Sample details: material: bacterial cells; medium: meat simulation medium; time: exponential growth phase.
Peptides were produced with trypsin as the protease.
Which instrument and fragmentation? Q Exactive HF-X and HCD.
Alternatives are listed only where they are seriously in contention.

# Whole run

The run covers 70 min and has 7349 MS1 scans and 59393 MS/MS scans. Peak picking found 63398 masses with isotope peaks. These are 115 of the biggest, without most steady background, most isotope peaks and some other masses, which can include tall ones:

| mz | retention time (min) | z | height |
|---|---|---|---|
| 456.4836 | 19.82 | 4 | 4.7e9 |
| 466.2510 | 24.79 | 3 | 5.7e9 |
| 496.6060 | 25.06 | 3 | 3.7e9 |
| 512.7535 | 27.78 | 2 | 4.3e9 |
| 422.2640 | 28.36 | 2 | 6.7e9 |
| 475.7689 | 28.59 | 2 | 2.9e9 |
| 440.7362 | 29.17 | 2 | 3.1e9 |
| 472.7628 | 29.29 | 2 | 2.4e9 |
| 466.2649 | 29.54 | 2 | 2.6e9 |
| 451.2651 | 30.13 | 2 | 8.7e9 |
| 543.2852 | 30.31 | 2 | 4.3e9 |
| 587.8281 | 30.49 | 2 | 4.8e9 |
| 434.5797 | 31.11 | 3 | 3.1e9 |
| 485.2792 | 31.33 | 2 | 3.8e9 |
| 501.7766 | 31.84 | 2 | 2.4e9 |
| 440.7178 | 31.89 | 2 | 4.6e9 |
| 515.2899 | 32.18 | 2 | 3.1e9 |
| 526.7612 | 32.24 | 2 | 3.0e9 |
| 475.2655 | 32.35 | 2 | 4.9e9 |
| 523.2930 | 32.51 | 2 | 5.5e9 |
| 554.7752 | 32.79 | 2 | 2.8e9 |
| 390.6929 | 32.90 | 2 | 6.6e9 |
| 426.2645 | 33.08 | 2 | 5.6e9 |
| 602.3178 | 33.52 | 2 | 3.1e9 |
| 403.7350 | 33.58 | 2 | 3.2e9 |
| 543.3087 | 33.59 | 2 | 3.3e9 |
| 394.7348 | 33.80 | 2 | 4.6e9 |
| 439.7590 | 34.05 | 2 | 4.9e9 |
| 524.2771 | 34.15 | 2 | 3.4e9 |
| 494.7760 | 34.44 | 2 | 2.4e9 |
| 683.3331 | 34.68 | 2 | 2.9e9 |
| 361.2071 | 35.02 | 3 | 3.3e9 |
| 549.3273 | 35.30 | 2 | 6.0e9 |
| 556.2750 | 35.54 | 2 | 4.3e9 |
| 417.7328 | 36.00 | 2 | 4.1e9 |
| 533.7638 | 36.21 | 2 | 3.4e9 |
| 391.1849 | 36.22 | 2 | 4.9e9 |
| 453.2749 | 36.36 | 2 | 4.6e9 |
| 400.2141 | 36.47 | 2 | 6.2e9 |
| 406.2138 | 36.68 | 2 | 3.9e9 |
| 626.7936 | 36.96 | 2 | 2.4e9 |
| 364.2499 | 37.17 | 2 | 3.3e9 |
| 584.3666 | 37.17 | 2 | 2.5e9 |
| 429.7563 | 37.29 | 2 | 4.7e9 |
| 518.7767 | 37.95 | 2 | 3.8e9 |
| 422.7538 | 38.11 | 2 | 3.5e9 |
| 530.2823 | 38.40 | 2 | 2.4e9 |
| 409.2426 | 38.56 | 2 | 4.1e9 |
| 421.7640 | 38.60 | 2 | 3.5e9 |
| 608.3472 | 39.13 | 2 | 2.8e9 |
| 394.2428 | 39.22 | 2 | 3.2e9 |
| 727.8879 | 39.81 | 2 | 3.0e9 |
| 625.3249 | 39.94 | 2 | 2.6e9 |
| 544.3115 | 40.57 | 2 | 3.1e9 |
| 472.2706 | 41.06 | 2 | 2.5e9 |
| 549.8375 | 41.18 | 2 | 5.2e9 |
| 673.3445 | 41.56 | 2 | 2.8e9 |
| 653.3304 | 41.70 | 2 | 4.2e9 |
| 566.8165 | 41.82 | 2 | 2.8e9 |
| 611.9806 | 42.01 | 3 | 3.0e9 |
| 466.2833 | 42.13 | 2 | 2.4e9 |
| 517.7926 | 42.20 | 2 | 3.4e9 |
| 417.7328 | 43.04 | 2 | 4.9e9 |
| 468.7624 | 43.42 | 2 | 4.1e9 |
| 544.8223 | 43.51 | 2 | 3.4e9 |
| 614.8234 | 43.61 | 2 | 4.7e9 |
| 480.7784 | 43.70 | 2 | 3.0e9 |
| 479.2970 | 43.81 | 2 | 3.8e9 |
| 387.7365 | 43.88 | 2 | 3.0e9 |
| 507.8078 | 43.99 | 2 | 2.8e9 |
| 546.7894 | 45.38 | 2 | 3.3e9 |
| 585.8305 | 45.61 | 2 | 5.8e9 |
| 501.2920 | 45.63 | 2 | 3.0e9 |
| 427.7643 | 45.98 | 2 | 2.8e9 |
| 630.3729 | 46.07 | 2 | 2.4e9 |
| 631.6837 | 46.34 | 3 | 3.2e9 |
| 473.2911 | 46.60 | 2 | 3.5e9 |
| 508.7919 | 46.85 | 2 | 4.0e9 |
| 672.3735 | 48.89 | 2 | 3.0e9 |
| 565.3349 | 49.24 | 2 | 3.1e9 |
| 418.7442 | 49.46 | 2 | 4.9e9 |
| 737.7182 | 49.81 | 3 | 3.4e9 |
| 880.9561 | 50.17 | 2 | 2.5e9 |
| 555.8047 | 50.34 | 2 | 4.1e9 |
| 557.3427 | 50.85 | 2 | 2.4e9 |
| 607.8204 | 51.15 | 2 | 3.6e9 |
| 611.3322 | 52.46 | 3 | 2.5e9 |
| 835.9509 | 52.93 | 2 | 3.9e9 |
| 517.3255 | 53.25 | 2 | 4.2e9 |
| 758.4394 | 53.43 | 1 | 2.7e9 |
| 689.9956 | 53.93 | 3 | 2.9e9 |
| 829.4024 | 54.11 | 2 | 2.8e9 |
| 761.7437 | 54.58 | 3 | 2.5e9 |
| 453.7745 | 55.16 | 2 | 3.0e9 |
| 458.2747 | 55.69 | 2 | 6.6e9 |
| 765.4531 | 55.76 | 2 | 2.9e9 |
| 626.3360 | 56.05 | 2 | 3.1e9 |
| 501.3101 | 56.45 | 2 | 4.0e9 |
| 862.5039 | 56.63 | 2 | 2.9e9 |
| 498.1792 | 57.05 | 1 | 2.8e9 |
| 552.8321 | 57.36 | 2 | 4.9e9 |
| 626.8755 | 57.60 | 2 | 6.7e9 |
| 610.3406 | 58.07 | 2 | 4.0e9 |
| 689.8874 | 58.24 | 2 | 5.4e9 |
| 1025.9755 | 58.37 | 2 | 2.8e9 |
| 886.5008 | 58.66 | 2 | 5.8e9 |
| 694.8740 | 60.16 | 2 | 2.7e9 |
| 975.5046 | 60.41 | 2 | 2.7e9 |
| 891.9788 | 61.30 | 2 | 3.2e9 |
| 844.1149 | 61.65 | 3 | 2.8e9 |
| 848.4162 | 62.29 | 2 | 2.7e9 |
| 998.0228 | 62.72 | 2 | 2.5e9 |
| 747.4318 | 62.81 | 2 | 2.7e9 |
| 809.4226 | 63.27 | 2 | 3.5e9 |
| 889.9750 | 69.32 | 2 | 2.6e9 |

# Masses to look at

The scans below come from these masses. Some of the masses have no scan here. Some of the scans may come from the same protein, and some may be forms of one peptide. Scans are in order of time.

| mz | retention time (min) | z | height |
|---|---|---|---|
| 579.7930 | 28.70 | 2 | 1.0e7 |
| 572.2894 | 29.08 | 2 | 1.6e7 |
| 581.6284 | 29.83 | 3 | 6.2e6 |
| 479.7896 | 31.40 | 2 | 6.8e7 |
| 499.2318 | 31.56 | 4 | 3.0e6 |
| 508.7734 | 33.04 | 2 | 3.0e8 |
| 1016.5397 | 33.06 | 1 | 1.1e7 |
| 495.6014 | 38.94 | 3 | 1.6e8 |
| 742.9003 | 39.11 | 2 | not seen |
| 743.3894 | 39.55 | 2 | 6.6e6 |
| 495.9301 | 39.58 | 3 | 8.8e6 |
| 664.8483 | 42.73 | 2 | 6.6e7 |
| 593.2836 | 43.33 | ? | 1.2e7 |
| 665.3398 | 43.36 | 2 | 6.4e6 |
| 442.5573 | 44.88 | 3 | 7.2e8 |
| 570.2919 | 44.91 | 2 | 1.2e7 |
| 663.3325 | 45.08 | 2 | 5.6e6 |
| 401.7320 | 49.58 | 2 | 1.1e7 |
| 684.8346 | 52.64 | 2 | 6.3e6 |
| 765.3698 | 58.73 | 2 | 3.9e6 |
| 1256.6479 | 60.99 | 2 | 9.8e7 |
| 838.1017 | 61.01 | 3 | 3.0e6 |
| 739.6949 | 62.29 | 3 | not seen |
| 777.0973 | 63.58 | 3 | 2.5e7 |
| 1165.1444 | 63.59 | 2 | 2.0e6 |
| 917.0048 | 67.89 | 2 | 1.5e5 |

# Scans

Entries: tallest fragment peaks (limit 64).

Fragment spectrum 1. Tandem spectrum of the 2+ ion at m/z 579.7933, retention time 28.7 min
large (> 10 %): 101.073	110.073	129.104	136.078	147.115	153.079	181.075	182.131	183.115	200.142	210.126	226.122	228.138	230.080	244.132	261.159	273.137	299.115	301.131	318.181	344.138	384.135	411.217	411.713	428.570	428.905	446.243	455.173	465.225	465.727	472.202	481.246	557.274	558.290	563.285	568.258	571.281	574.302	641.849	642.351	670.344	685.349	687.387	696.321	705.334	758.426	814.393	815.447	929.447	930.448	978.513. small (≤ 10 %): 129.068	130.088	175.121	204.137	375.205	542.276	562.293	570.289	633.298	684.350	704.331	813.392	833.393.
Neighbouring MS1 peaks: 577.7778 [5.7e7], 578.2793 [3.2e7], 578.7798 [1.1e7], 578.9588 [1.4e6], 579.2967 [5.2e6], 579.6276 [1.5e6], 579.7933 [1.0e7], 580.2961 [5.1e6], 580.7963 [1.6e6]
What it could be:
#1 [+43.0058]-HYGALQGQNK | fairly confident, 90%
From: 2,3-bisphosphoglycerate-dependent phosphoglycerate mutase (gpmA, A0A9Q3SWX6)
Labelled peaks: y1 (147.115); y2 (261.159); y4 (446.243); y5 (574.302); y6 (687.387); y7 (758.426); y8 (815.447); y9 (978.513); b1 (181.075); b2 (344.138); b4 (472.202); y1-H2O (129.104); y1-NH3 (130.088); y2-NH3 (244.132); y5-NH3 (557.274); y9-NH3++ (481.246); b6-NH3 (696.321); a1 (153.079); prec-NH3++ (571.281); internal GA (129.068); immonium Q (101.073); immonium H (110.073); immonium Y (136.078)

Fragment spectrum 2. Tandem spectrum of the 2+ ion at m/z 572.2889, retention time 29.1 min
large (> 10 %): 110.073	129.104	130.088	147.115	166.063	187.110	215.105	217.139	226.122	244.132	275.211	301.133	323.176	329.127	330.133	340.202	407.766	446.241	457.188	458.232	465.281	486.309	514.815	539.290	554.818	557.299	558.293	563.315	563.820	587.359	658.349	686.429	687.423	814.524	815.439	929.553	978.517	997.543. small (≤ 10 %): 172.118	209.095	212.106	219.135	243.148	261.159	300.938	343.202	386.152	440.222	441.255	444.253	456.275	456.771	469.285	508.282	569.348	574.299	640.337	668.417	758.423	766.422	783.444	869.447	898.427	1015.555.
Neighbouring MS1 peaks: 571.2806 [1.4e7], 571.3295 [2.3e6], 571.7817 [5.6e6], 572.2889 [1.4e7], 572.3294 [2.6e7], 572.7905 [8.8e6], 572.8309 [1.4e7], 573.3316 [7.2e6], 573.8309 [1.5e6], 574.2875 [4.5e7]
Compared with scan 1, this peptide measures about 15.01 Da lighter. Shared peaks include scan 1's y1, y2, y4, y5, y7, y8 and y9. Moved by the same mass: that scan's b1 to 166.063, b2 to 329.127, b4 to 457.188.
What it could be:
#1 [+27.9949]-HYGALQGQNK | fairly confident, 90%
From: 2,3-bisphosphoglycerate-dependent phosphoglycerate mutase (gpmA, A0A9Q3SWX6)
Labelled peaks: y1 (147.115); y2 (261.159); y4 (446.241); y5 (574.299); y7 (758.423); y8 (815.439); y9 (978.517); b1 (166.063); b2 (329.127); b3 (386.152); b4 (457.188); y1-H2O (129.104); y1-NH3 (130.088); y2-H2O (243.148); y2-NH3 (244.132); a2 (301.133); immonium H (110.073)

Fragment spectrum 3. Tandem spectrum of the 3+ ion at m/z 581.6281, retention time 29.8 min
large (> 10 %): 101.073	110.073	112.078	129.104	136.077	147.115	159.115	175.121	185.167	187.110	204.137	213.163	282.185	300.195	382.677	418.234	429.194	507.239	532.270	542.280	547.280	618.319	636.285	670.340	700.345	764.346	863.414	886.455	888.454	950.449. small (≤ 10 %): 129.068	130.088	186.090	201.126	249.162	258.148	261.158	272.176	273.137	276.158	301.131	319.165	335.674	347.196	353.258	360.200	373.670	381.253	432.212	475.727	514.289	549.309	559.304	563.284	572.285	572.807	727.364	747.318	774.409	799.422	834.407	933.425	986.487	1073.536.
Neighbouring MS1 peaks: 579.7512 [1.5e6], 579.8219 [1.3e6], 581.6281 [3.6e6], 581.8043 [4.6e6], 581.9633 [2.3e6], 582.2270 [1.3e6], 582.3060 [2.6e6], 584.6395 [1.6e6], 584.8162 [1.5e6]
What it could be:
#1 HYGALQGQNK[+27.9949]AEAAEK | fairly confident, 90%
From: 2,3-bisphosphoglycerate-dependent phosphoglycerate mutase (gpmA, A0A9Q3SWX6)
Labelled peaks: y1 (147.115); y2 (276.158); y3 (347.196); y4 (418.234); y5 (547.280); y6 (618.319); y7 (774.409); y8 (888.454); y10 (1073.536); b2 (301.131); b4 (429.194); b5 (542.280); b6 (670.340); b6++ (335.674); b7 (727.364); b10++ (563.284); y1-H2O (129.104); y1-NH3 (130.088); y2-H2O (258.148); a2 (273.137); immonium Q (101.073); immonium H (110.073); immonium Y (136.077)

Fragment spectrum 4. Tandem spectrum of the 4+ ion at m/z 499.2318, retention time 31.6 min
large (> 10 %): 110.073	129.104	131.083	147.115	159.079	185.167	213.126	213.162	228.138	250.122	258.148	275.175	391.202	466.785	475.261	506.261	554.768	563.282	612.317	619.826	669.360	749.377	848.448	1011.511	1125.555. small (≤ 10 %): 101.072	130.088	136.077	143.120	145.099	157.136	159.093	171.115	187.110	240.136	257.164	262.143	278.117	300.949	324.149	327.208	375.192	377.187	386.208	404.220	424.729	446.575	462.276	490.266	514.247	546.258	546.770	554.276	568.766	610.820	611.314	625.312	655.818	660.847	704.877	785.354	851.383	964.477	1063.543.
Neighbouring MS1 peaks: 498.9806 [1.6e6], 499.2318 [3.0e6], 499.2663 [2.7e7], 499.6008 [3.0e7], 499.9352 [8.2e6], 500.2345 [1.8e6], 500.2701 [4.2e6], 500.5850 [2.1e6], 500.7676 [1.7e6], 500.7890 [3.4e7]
What it could be: not identified

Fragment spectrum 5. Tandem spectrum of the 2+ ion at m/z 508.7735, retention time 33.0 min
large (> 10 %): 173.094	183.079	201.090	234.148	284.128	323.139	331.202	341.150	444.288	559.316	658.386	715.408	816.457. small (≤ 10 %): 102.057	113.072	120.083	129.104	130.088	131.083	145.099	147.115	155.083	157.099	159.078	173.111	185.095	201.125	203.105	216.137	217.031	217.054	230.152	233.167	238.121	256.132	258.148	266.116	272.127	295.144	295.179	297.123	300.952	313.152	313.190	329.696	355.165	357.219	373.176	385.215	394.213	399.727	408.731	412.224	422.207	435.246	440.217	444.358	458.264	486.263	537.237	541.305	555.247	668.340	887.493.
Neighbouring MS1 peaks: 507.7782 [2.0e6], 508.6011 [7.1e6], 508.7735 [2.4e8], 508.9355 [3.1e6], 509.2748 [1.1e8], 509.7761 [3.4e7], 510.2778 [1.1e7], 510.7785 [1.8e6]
What it could be:
#1 EATGVDIPSK | confident, 99%
From: UDP-glucose 4-epimerase (galE, A0A9Q3XTH1)
Labelled peaks: y1 (147.115); y2 (234.148); y3 (331.202); y4 (444.288); y5 (559.316); y6 (658.386); y6++ (329.696); y7 (715.408); y8 (816.457); y8++ (408.731); y9 (887.493); b2 (201.090); y1-H2O (129.104); y1-NH3 (130.088); y2-H2O (216.137); y3-H2O (313.190); y5-H2O (541.305); y8-H2O++ (399.727); y9-H2O++ (435.246); b2-H2O (183.079); b3-H2O (284.128); b4-H2O (341.150); b5-H2O (440.217); b6-H2O (555.247); b7-H2O (668.340); a1 (102.057); a2 (173.094); internal TG-CO (131.083); internal GV (157.099); internal TG (159.078); internal PS (185.095); internal TGV (258.148); internal GVD (272.127); internal TGVD (373.176); internal GVDI (385.215)

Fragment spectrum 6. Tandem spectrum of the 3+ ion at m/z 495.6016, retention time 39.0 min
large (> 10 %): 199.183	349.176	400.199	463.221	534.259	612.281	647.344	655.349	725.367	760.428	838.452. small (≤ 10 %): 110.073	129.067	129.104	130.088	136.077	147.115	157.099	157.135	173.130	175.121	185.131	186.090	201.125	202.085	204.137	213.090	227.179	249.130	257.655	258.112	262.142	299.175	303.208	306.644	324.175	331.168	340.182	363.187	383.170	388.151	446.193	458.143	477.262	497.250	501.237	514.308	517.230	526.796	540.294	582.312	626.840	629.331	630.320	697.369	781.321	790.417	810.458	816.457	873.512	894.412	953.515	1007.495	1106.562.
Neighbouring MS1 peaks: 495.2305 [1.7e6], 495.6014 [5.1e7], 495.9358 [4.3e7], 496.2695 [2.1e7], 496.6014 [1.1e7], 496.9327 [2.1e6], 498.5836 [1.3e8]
What it could be:
#1 RAGDPDILIANSDK | confident, 99%
From: UDP-glucose 4-epimerase (galE, A0A9Q3XTH1)
Labelled peaks: y1 (147.115); y2 (262.142); y3 (349.176); y4 (463.221); y5 (534.259); y6 (647.344); y6++ (324.175); y7 (760.428); y8 (873.512); y12++ (629.331); b4 (400.199); b5 (497.250); b5++ (249.130); b6 (612.281); b6++ (306.644); b7 (725.367); b7++ (363.187); b8 (838.452); y1-H2O (129.104); y1-NH3 (130.088); y3-H2O (331.168); y4-NH3 (446.193); y5-NH3 (517.230); y6-NH3 (630.320); b4-NH3 (383.170); a7 (697.369); a8 (810.458); internal AG (129.067); internal IA-CO (157.135); internal IA (185.131); internal AN (186.090); internal IL-CO (199.183); internal NS (202.085); internal DP (213.090); internal IL (227.179); internal IAN (299.175); internal ANSD (388.151)

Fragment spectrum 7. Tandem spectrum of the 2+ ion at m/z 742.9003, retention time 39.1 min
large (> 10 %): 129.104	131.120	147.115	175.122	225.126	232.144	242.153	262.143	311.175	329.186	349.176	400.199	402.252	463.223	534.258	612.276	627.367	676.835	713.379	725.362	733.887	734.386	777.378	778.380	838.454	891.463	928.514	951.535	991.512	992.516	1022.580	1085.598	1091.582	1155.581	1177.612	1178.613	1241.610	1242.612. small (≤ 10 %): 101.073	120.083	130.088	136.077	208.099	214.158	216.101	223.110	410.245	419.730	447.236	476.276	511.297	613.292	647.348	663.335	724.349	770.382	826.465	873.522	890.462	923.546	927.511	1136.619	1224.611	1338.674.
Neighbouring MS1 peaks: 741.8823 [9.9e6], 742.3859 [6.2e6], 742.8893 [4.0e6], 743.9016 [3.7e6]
The same neutral mass as scan 6, at another charge and at about the same time. Recurring here: scan 6's b8, y1, y2, y3, y4, y5, y6 and y8.
What it could be:
#1 RAGDPDILIANSDK | confident, 99%
From: UDP-glucose 4-epimerase (galE, A0A9Q3XTH1)
Labelled peaks: y1 (147.115); y2 (262.143); y3 (349.176); y4 (463.223); y5 (534.258); y6 (647.348); y8 (873.522); y10 (1085.598); b4 (400.199); b6 (612.276); b7 (725.362); b8 (838.454); b8++ (419.730); b9 (951.535); b9++ (476.276); b10 (1022.580); b11 (1136.619); b13 (1338.674); y1-H2O (129.104); y1-NH3 (130.088); a9 (923.546); prec-H2O++ (733.887); prec-NH3++ (734.386)
Probable co-eluting peptide: IQSYTINNM[+15.9949]GIGR, charge 2, m/z 741.88; its peaks: y1 (175.122); y2 (232.144); b2 (242.153); b3 (329.186); y4 (402.252); y6 (663.335); y7 (777.378); y8 (890.462); y9 (991.512); y11 (1241.610)

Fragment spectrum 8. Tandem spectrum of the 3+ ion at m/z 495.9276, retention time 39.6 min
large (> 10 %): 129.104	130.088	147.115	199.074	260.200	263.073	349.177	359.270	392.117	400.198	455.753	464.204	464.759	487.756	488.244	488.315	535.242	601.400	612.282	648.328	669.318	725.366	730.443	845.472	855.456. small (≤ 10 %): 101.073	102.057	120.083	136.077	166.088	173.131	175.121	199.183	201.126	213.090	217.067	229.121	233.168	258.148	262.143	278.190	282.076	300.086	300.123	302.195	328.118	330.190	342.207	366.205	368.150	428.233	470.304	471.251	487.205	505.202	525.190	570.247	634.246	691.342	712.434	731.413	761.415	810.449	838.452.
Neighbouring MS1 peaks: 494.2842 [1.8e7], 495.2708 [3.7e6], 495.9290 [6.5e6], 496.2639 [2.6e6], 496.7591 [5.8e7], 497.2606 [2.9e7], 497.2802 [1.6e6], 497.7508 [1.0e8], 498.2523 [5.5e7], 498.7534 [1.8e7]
Against scan 7, this peptide measures about 0.97 Da heavier. The peaks in common include scan 7's b4, b6, b7, b8, y1, y2 and y3. Moved by the same mass: scan 7's y4 to 464.204, y5 to 535.242, y6 to 648.328.
What it could be:
#1 RAGDPDILIAN[+0.9840]SDK | confident, 99%
From: UDP-glucose 4-epimerase (galE, A0A9Q3XTH1)
Labelled peaks: y1 (147.115); y2 (262.143); y3 (349.177); y4 (464.204); y5 (535.242); y6 (648.328); y7 (761.415); b4 (400.198); b6 (612.282); b7 (725.366); b8 (838.452); y1-H2O (129.104); y1-NH3 (130.088); y3-H2O++ (166.088); internal DPD (328.118); internal DIL (342.207)

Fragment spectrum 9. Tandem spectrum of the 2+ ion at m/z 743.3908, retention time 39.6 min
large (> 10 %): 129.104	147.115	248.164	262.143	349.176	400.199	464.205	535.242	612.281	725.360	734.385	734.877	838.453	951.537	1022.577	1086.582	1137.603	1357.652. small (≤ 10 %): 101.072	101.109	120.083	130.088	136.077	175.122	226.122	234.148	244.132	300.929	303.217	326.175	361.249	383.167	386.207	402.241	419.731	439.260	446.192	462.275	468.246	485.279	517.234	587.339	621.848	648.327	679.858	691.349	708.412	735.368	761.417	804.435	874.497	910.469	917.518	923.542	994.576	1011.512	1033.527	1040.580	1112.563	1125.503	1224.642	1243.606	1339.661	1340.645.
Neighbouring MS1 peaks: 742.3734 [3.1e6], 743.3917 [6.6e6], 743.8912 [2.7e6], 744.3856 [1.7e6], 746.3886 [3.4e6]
Same neutral mass as scan 8, in a different charge state and at about the same time. Shared peaks include scan 8's b8, y1, y2, y3, y4, y5, y6 and y7.
What it could be:
#1 RAGDPDILIAN[+0.9840]SDK | confident, 99%
From: UDP-glucose 4-epimerase (galE, A0A9Q3XTH1)
Labelled peaks: y1 (147.115); y2 (262.143); y3 (349.176); y4 (464.205); y5 (535.242); y6 (648.327); y7 (761.417); y8 (874.497); y10 (1086.582); b4 (400.199); b6 (612.281); b7 (725.360); b8 (838.453); b8++ (419.731); b9 (951.537); b10 (1022.577); b11 (1137.603); b12 (1224.642); b13 (1339.661); y1-H2O (129.104); y1-NH3 (130.088); y2-H2O (244.132); y4-H2O (446.192); y5-H2O (517.234); a9 (923.542); a10 (994.576); prec-H2O++ (734.385); prec-NH3++ (734.877); internal PDI (326.175); internal PDIL (439.260); immonium K (101.109)

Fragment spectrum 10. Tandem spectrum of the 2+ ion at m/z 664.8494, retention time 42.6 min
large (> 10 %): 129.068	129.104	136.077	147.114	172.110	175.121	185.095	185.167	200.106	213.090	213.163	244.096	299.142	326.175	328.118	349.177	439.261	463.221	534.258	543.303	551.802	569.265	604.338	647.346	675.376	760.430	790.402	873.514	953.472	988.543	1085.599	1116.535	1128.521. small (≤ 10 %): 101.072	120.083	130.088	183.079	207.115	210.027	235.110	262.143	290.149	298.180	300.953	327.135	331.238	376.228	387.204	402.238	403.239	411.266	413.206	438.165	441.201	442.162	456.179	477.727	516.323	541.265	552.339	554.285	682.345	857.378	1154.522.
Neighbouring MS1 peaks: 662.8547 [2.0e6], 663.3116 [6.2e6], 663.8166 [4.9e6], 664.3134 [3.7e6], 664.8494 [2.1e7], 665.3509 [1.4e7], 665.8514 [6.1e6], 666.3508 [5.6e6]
Relative to scan 6, the neutral mass is about 156.10 Da lighter. Shared peaks include that scan's y1, y2, y3, y4, y5, y6, y7 and y8. Moved by the same mass: that scan's b4 to 244.096 (b3 here), b6 to 456.179 (b5 here), b7 to 569.265 (b6 here), b8 to 682.345 (b7 here).
What it could be:
#1 AGDPDILIANSDK | confident, 99%
From: UDP-glucose 4-epimerase (galE, A0A9Q3XTH1)
Labelled peaks: y1 (147.114); y2 (262.143); y3 (349.177); y4 (463.221); y5 (534.258); y6 (647.346); y7 (760.430); y8 (873.514); y9 (988.543); y10 (1085.599); y10++ (543.303); b2 (129.068); b3 (244.096); b5 (456.179); b6 (569.265); b7 (682.345); y1-H2O (129.104); y1-NH3 (130.088); b5-H2O (438.165); a2 (101.072); a6 (541.265); internal DP-CO (185.095); internal DP (213.090); internal PDI (326.175); internal DPD (328.118); internal PDIL (439.261); internal DPDI (441.201)

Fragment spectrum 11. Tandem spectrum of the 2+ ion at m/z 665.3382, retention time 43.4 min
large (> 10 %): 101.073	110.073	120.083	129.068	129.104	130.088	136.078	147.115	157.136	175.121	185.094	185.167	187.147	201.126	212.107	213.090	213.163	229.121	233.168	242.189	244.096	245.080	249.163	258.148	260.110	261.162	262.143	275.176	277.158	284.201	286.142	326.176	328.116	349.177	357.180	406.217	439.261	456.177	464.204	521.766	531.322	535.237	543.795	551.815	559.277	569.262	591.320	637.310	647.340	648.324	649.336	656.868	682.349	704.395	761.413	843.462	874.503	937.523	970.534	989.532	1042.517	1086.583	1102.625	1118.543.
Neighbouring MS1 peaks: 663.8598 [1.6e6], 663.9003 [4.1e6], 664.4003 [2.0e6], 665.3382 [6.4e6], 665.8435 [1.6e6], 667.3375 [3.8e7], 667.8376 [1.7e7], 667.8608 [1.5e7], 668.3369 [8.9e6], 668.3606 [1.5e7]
Compared with scan 10, the neutral mass is about 0.98 Da heavier. Shared peaks include scan 10's b2, b3, b5, b6, b7, y1, y2 and y3. Shifted by that mass: scan 10's y4 to 464.204, y6 to 648.324, y7 to 761.413, y8 to 874.503, y9 to 989.532.
What it could be:
#1 AGDPDILIAN[+0.9840]SDK | confident, 99%
From: UDP-glucose 4-epimerase (galE, A0A9Q3XTH1)
Labelled peaks: y1 (147.115); y2 (262.143); y3 (349.177); y4 (464.204); y6 (648.324); y7 (761.413); y8 (874.503); y9 (989.532); y10 (1086.583); y10++ (543.795); b2 (129.068); b3 (244.096); b5 (456.177); b6 (569.262); b7 (682.349); y1-H2O (129.104); y1-NH3 (130.088); a2 (101.073); internal PDI (326.176); internal DPD (328.116); internal PDIL (439.261)

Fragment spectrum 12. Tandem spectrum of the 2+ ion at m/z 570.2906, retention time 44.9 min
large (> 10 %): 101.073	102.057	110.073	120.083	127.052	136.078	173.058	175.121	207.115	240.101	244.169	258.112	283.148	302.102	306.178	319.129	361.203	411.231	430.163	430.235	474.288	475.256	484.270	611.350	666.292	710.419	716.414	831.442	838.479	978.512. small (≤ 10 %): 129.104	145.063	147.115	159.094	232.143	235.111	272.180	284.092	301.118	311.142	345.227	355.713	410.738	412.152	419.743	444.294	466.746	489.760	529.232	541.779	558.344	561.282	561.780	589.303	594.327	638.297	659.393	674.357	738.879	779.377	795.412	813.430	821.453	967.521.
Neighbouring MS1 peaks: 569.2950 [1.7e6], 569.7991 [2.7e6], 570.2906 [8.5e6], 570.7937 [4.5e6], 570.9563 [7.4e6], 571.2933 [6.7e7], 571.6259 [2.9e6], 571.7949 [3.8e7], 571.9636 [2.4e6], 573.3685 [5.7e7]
What it could be:
#1 GDEQVHIWR | confident, 99%
From: 2,3-bisphosphoglycerate-dependent phosphoglycerate mutase (gpmA, A0A9Q3SWX6)
Labelled peaks: y1 (175.121); y2 (361.203); y3 (474.288); y4 (611.350); y4++ (306.178); y5 (710.419); y5++ (355.713); y6 (838.479); y6++ (419.743); y7 (967.521); y7++ (484.270); y8++ (541.779); b2 (173.058); b3 (302.102); b4 (430.163); b5 (529.232); b6 (666.292); b7 (779.377); y4-NH3 (594.327); y6-NH3 (821.453); y6-NH3++ (411.231); y7-H2O++ (475.256); b3-H2O (284.092); b4-H2O (412.152); a2 (145.063); a6 (638.297); prec-H2O++ (561.282); prec-NH3++ (561.780); internal EQ-H2O (240.101); internal EQ (258.112); immonium Q (101.073); immonium E (102.057); immonium H (110.073); immonium W (159.094)

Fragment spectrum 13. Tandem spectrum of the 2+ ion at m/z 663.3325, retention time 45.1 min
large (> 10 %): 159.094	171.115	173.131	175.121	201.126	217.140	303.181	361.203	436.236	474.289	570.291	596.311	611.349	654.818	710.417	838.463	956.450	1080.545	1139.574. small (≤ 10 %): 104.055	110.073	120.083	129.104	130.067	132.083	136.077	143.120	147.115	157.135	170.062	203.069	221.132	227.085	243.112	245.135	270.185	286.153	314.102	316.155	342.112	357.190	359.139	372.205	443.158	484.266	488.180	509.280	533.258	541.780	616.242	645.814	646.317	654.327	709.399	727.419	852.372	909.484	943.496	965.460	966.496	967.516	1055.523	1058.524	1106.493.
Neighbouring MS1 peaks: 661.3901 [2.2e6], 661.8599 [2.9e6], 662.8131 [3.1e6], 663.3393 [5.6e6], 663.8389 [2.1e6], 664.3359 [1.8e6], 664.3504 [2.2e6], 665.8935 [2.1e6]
Against scan 12, the neutral mass is about 186.08 Da heavier. Recurring here: scan 12's y1, y2, y3, y4, y5, y7, y7++ and y8++. Moved by the same mass: that scan's b2 to 359.139 (b3 here), b3 to 488.180 (b4 here), b4 to 616.242 (b5 here), b6 to 852.372 (b7 here), b7 to 965.460 (b8 here).
What it could be:
#1 WGDEQVHIWR | confident, 99%
From: 2,3-bisphosphoglycerate-dependent phosphoglycerate mutase (gpmA, A0A9Q3SWX6)
Labelled peaks: y1 (175.121); y2 (361.203); y3 (474.289); y4 (611.349); y5 (710.417); y7 (967.516); y7++ (484.266); y8++ (541.780); y9 (1139.574); y9++ (570.291); b3 (359.139); b4 (488.180); b5 (616.242); b7 (852.372); b8 (965.460); prec-H2O++ (654.327); prec-NH3++ (654.818); immonium H (110.073); immonium W (159.094)

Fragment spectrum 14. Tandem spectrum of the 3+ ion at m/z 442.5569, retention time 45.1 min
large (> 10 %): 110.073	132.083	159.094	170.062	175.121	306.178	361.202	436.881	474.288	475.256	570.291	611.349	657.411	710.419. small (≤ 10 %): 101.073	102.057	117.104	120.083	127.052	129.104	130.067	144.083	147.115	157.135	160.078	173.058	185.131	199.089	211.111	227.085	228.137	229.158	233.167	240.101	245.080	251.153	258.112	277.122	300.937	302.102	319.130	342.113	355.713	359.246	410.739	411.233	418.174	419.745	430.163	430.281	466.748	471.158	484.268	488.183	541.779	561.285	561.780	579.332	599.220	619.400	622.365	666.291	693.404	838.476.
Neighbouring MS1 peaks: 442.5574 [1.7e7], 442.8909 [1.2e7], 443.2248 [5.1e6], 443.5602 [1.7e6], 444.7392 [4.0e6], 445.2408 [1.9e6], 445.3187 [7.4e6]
Same neutral mass as scan 13, at another charge and at about the same time. Recurring here: that scan's y1, y2, y3, y4, y5, y7++, y8++ and y9++.
What it could be:
#1 WGDEQVHIWR | confident, 99%
From: 2,3-bisphosphoglycerate-dependent phosphoglycerate mutase (gpmA, A0A9Q3SWX6)
Labelled peaks: y1 (175.121); y2 (361.202); y3 (474.288); y4 (611.349); y4++ (306.178); y5 (710.419); y5++ (355.713); y6 (838.476); y6++ (419.745); y7++ (484.268); y8++ (541.779); y9++ (570.291); b4 (488.183); y6-NH3++ (411.233); y7-H2O++ (475.256); y9-H2O++ (561.285); y9-NH3++ (561.780); b5-NH3 (599.220); b7-NH3++ (418.174); prec-NH3+++ (436.881); internal GD (173.058); internal QV (228.137); internal EQ-H2O (240.101); internal DE (245.080); internal HI (251.153); internal EQ (258.112); internal GDE (302.102); internal GDEQ (430.163); immonium Q (101.073); immonium E (102.057); immonium H (110.073); immonium W (159.094)

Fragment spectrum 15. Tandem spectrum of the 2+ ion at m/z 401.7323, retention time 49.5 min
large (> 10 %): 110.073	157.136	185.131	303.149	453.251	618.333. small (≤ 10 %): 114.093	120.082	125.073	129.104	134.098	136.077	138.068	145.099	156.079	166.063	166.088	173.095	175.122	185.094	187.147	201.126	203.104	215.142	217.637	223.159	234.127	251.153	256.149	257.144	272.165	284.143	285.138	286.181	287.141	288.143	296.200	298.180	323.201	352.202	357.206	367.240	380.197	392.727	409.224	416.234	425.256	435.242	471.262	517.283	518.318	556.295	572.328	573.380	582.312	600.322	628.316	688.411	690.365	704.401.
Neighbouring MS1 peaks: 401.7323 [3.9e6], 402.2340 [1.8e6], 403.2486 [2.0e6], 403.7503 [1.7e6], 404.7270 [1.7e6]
What it could be:
#1 AITTLHF | fairly confident, 95%
From: 2,3-bisphosphoglycerate-dependent phosphoglycerate mutase (gpmA, A0A9Q3SWX6)
Labelled peaks: y1 (166.088); y2 (303.149); y3 (416.234); y4 (517.283); y5 (618.333); b2 (185.131); b3 (286.181); y2-H2O (285.138); y5-H2O (600.322); y6-H2O++ (357.206); a2 (157.136); prec-H2O++ (392.727); internal TT-H2O (185.094); internal IT-CO (187.147); internal TT (203.104); internal IT (215.142); internal LH-CO (223.159); internal LH (251.153); internal TLH (352.202); internal TTLH (453.251); immonium H (110.073); immonium F (120.082)

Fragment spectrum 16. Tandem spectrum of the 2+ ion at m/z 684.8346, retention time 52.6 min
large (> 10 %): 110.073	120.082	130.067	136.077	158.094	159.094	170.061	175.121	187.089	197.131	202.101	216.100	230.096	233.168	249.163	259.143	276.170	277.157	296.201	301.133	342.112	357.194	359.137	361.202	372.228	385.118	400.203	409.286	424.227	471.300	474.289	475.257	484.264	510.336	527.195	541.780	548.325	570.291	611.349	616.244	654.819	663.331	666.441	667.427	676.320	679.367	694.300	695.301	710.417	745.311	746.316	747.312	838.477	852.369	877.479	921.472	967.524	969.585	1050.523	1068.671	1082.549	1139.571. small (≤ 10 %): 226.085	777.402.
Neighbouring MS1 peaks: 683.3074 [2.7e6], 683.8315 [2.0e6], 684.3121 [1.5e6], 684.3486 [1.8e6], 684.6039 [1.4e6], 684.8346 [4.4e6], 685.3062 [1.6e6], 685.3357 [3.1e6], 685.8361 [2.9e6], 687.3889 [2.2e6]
Relative to scan 13, the neutral mass is about 43.00 Da heavier. Recurring here: that scan's y3, y4, y5, y7, y7++, y8++, y9 and y9++.
What it could be:
#1 [+43.0058]-WGDEQVHIWR | fairly confident, 85%
From: 2,3-bisphosphoglycerate-dependent phosphoglycerate mutase (gpmA, A0A9Q3SWX6)
Labelled peaks: y1 (175.121); y2 (361.202); y3 (474.289); y4 (611.349); y5 (710.417); y6 (838.477); y7 (967.524); y7++ (484.264); y8 (1082.549); y8++ (541.780); y9 (1139.571); y9++ (570.291); b1 (230.096); y1-NH3 (158.094); y7-H2O++ (475.257); a1 (202.101); prec-NH3++ (676.320); immonium H (110.073); immonium W (159.094)

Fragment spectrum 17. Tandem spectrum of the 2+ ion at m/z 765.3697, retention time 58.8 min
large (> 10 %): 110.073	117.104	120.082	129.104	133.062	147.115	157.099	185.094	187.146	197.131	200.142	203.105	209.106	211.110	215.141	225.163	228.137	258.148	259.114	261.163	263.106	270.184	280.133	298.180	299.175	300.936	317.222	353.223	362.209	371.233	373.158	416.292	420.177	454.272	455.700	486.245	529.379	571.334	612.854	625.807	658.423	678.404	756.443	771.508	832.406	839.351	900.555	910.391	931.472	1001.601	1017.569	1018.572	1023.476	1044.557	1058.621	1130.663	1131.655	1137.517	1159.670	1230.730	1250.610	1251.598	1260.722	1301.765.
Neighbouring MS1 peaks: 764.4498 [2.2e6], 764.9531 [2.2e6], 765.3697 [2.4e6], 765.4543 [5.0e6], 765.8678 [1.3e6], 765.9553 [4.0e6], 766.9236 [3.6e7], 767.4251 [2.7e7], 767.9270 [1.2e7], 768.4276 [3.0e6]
What it could be:
#1 HGQSEWNALNLFN | confident, 99%
From: 2,3-bisphosphoglycerate-dependent phosphoglycerate mutase (gpmA, A0A9Q3SWX6)
Labelled peaks: y1 (133.062); y2 (280.133); b7 (839.351); b7++ (420.177); b8 (910.391); b8++ (455.700); b9 (1023.476); b10 (1137.517); b11 (1250.610); b11++ (625.807); y2-NH3 (263.106); internal NAL (299.175); immonium H (110.073); immonium F (120.082)

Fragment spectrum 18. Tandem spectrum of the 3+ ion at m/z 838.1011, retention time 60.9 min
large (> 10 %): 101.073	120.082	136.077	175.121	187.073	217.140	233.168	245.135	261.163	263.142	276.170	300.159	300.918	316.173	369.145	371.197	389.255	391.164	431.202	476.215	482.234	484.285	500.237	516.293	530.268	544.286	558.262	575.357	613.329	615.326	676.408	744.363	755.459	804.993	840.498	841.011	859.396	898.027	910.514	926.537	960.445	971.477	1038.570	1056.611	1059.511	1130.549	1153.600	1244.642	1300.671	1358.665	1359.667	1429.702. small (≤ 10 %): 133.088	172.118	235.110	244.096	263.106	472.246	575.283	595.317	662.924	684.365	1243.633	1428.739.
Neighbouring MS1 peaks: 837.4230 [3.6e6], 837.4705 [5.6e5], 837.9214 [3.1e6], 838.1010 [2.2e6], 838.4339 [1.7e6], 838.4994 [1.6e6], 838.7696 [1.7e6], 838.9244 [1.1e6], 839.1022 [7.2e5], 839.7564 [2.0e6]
What it could be:
#1 EAGELLATEGIQFDQAYTSVLTR | confident, 99%
From: 2,3-bisphosphoglycerate-dependent phosphoglycerate mutase (gpmA, A0A9Q3SWX6)
Labelled peaks: y1 (175.121); y2 (276.170); y3 (389.255); y5 (575.357); y6 (676.408); y8 (910.514); y9 (1038.570); y10 (1153.600); y11 (1300.671); y12 (1428.739); b5 (500.237); b6 (613.329); b7 (684.365); b10 (971.477); b4-H2O (369.145); b5-H2O (482.234); b6-H2O (595.317); a5 (472.246); internal GEL (300.159); internal AGEL (371.197); internal QFD (391.164); immonium Q (101.073); immonium F (120.082); immonium Y (136.077)
Probable co-eluting peptide: MLADIAVTDFDTFSK, charge 2, m/z 837.42; its peaks: b2 (245.135); b3 (316.173); b4 (431.202); b5 (544.286); b6 (615.326); y6 (744.363); y7 (859.396); y8 (960.445); y9 (1059.511); y10 (1130.549); y11 (1243.633); y12 (1358.665); y13 (1429.702)

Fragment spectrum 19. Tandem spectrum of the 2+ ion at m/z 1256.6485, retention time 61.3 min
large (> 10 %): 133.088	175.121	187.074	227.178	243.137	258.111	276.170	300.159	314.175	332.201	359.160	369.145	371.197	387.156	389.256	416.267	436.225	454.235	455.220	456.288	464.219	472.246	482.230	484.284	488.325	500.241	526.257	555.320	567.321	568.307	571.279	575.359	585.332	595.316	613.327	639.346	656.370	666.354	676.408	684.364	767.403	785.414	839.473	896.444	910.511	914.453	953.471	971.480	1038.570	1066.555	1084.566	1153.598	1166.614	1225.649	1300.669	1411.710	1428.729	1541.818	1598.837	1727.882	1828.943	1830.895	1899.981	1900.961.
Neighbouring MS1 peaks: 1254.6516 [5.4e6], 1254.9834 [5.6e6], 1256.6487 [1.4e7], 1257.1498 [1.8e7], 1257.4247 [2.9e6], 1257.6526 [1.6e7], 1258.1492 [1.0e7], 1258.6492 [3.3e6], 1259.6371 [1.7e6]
The same neutral mass as scan 18, in a different charge state and at about the same time. Recurring here: scan 18's y3, y5, y6, y8, y9, y10, y11 and y12.
What it could be:
#1 EAGELLATEGIQFDQAYTSVLTR | confident, 99%
From: 2,3-bisphosphoglycerate-dependent phosphoglycerate mutase (gpmA, A0A9Q3SWX6)
Labelled peaks: y1 (175.121); y2 (276.170); y3 (389.256); y4 (488.325); y5 (575.359); y6 (676.408); y7 (839.473); y8 (910.511); y9 (1038.570); y10 (1153.598); y11 (1300.669); y12 (1428.729); y13 (1541.818); y14 (1598.837); y15 (1727.882); y16 (1828.943); y17 (1899.981); b3 (258.111); b4 (387.156); b5 (500.241); b6 (613.327); b7 (684.364); b8 (785.414); b9 (914.453); b10 (971.480); b11 (1084.566); y12-NH3 (1411.710); b4-H2O (369.145); b5-H2O (482.230); b6-H2O (595.316); b7-H2O (666.354); b8-H2O (767.403); b9-H2O (896.444); b10-H2O (953.471); b11-H2O (1066.555); a4 (359.160); a5 (472.246); a6 (585.332); a7 (656.370); internal GE (187.074); internal LL (227.178); internal EL (243.137); internal GEL (300.159); internal AGEL (371.197); internal QAYT (464.219)

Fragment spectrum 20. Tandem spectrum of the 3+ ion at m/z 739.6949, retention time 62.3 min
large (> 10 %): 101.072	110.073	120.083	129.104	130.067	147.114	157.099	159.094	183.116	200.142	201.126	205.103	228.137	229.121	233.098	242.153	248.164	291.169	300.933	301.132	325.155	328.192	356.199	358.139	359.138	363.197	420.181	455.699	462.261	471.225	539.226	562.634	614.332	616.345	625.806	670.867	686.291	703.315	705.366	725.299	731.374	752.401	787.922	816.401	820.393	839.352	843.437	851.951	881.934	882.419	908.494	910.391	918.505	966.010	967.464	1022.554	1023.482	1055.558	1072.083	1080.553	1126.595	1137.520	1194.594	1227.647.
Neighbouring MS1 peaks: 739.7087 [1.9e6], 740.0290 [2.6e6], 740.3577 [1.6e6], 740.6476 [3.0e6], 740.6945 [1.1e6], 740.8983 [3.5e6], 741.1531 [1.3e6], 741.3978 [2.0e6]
Relative to scan 17, the neutral mass is about 687.34 Da heavier. The peaks in common include that scan's b7, b7++, b8, b8++, b9, b10 and b11++. Shifted by that mass: that scan's y1 to 820.393 (y7 here), y2 to 967.464 (y8 here).
What it could be:
#1 HGQSEWNALNLFN[+0.9840]GWVDTK | confident, 99%
From: 2,3-bisphosphoglycerate-dependent phosphoglycerate mutase (gpmA, A0A9Q3SWX6)
Labelled peaks: y1 (147.114); y2 (248.164); y4 (462.261); y6 (705.366); y7 (820.393); y8 (967.464); y9 (1080.553); y10 (1194.594); b5 (539.226); b7 (839.352); b7++ (420.181); b8 (910.391); b8++ (455.699); b9 (1023.482); b10 (1137.520); b11++ (625.806); y1-H2O (129.104); internal LN-CO (200.142); internal LN (228.137); internal WN (301.132); internal N[+0.9840]GW (359.138); immonium Q (101.072); immonium H (110.073); immonium F (120.083); immonium W (159.094)

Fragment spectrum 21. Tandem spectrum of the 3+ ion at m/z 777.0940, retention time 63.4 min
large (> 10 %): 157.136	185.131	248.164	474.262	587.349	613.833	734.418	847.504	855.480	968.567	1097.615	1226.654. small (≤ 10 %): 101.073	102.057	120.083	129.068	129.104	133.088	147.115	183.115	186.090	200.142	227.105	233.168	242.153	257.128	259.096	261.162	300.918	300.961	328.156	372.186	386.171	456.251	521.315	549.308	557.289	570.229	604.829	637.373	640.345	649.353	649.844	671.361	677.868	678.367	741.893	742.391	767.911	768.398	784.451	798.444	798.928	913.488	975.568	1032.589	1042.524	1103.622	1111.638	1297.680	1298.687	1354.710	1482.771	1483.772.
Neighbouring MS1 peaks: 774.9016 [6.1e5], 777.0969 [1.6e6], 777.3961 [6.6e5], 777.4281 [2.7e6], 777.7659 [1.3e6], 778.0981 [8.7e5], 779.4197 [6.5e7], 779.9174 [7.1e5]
What it could be:
#1 AITTLHFALEEAGQLFIPETK | confident, 99%
From: 2,3-bisphosphoglycerate-dependent phosphoglycerate mutase (gpmA, A0A9Q3SWX6)
Labelled peaks: y1 (147.115); y2 (248.164); y4 (474.262); y5 (587.349); y6 (734.418); y7 (847.504); y8 (975.568); y9 (1032.589); y10 (1103.622); b2 (185.131); b6 (637.373); b7 (784.451); b8 (855.480); b9 (968.567); b10 (1097.615); b10++ (549.308); b11 (1226.654); b11++ (613.833); b12 (1297.680); b12++ (649.353); b13 (1354.710); b13++ (677.868); b14 (1482.771); b14++ (741.893); b15++ (798.444); y1-H2O (129.104); y4-H2O (456.251); b11-H2O++ (604.829); b12-H2O++ (640.345); a2 (157.136); internal AG (129.068); internal GQ (186.090); internal PE (227.105); internal LF-CO (233.168); internal QL (242.153); internal AGQ (257.128); internal EE (259.096); internal LF (261.162); internal PET (328.156); internal EAGQ (386.171); immonium Q (101.073); immonium E (102.057); immonium F (120.083); b13++ 13C (678.367); b14++ 13C (742.391); b12 13C (1298.687); b14 13C (1483.772)

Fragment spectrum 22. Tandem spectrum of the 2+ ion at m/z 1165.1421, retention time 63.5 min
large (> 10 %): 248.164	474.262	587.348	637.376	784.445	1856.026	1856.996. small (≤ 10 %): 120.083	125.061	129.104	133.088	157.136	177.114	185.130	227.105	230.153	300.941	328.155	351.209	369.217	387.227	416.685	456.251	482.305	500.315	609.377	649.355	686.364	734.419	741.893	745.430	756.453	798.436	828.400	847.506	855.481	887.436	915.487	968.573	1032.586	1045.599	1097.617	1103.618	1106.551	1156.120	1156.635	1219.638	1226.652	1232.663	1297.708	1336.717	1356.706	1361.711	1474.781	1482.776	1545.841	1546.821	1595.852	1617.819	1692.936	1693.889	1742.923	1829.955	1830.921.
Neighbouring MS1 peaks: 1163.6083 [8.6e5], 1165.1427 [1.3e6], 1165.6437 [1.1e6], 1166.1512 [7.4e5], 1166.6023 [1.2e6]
Same neutral mass as scan 21, at another charge and at about the same time. The peaks in common include scan 21's b15++, y2, y4, y5, y6, y7, y9 and y10.
What it could be:
#1 AITTLHFALEEAGQLFIPETK | confident, 99%
From: 2,3-bisphosphoglycerate-dependent phosphoglycerate mutase (gpmA, A0A9Q3SWX6)
Labelled peaks: y2 (248.164); y4 (474.262); y5 (587.348); y6 (734.419); y7 (847.506); y9 (1032.586); y10 (1103.618); y11 (1232.663); y12 (1361.711); y13 (1474.781); y14 (1545.841); y15 (1692.936); y16 (1829.955); y16++ (915.487); b2 (185.130); b4 (387.227); b5 (500.315); b6 (637.376); b7 (784.445); b8 (855.481); b9 (968.573); b10 (1097.617); b11 (1226.652); b12 (1297.708); b12++ (649.355); b14 (1482.776); b14++ (741.893); b15 (1595.852); b15++ (798.436); b16 (1742.923); b17 (1856.026); y1-H2O (129.104); y2-H2O (230.153); y4-H2O (456.251); b4-H2O (369.217); b5-H2O (482.305); b13-H2O (1336.717); a2 (157.136); a6 (609.377); a7 (756.453); prec-H2O++ (1156.120); prec-NH3++ (1156.635); internal PE (227.105); internal PET (328.155); immonium F (120.083)

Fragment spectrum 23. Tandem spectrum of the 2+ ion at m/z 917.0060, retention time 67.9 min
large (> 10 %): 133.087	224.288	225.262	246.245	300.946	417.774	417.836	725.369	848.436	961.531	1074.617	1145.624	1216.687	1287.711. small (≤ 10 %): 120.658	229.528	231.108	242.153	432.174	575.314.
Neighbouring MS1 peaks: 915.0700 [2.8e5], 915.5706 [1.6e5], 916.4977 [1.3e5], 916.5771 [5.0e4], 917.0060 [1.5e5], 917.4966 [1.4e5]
What it could be: no peptide assigned

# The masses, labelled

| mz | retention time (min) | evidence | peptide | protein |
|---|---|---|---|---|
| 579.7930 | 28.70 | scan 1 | [+43.0058]-HYGALQGQNK | gpmA |
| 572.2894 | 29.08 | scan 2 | [+27.9949]-HYGALQGQNK | gpmA |
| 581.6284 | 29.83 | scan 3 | HYGALQGQNK[+27.9949]AEAAEK | gpmA |
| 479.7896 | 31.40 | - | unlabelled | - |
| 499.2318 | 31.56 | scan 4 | unlabelled | - |
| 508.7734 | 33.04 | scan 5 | EATGVDIPSK | galE |
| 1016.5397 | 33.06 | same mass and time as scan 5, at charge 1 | EATGVDIPSK | galE |
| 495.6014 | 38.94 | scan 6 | RAGDPDILIANSDK | galE |
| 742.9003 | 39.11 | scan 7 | RAGDPDILIANSDK | galE |
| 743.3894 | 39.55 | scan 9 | RAGDPDILIAN[+0.9840]SDK | galE |
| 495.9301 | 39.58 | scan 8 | RAGDPDILIAN[+0.9840]SDK | galE |
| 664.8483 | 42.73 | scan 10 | AGDPDILIANSDK | galE |
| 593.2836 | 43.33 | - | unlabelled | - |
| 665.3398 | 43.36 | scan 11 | AGDPDILIAN[+0.9840]SDK | galE |
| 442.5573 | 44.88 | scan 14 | WGDEQVHIWR | gpmA |
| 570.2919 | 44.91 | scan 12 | GDEQVHIWR | gpmA |
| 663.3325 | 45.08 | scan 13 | WGDEQVHIWR | gpmA |
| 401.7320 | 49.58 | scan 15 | AITTLHF | gpmA |
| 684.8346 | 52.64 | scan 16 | [+43.0058]-WGDEQVHIWR | gpmA |
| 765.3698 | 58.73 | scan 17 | HGQSEWNALNLFN | gpmA |
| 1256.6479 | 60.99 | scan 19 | EAGELLATEGIQFDQAYTSVLTR | gpmA |
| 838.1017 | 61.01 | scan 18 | EAGELLATEGIQFDQAYTSVLTR | gpmA |
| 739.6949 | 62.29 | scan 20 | HGQSEWNALNLFN[+0.9840]GWVDTK | gpmA |
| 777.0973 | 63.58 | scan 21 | AITTLHFALEEAGQLFIPETK | gpmA |
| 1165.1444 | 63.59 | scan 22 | AITTLHFALEEAGQLFIPETK | gpmA |
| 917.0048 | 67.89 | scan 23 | unlabelled | - |

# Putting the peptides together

- Scans 1, 2, 3, 12, 13, 14, 15, 16, 17, 18, 19, 20, 21 and 22: 9 peptides of 2,3-bisphosphoglycerate-dependent phosphoglycerate mutase (gpmA, A0A9Q3SWX6). These scans cover residues 9-27, 38-81 and 89-114 of its 237 residues.
- Scans 5, 6, 7, 8, 9, 10 and 11: 3 peptides of UDP-glucose 4-epimerase (galE, A0A9Q3XTH1). These scans cover residues 268-277 and 282-295 of its 330 residues.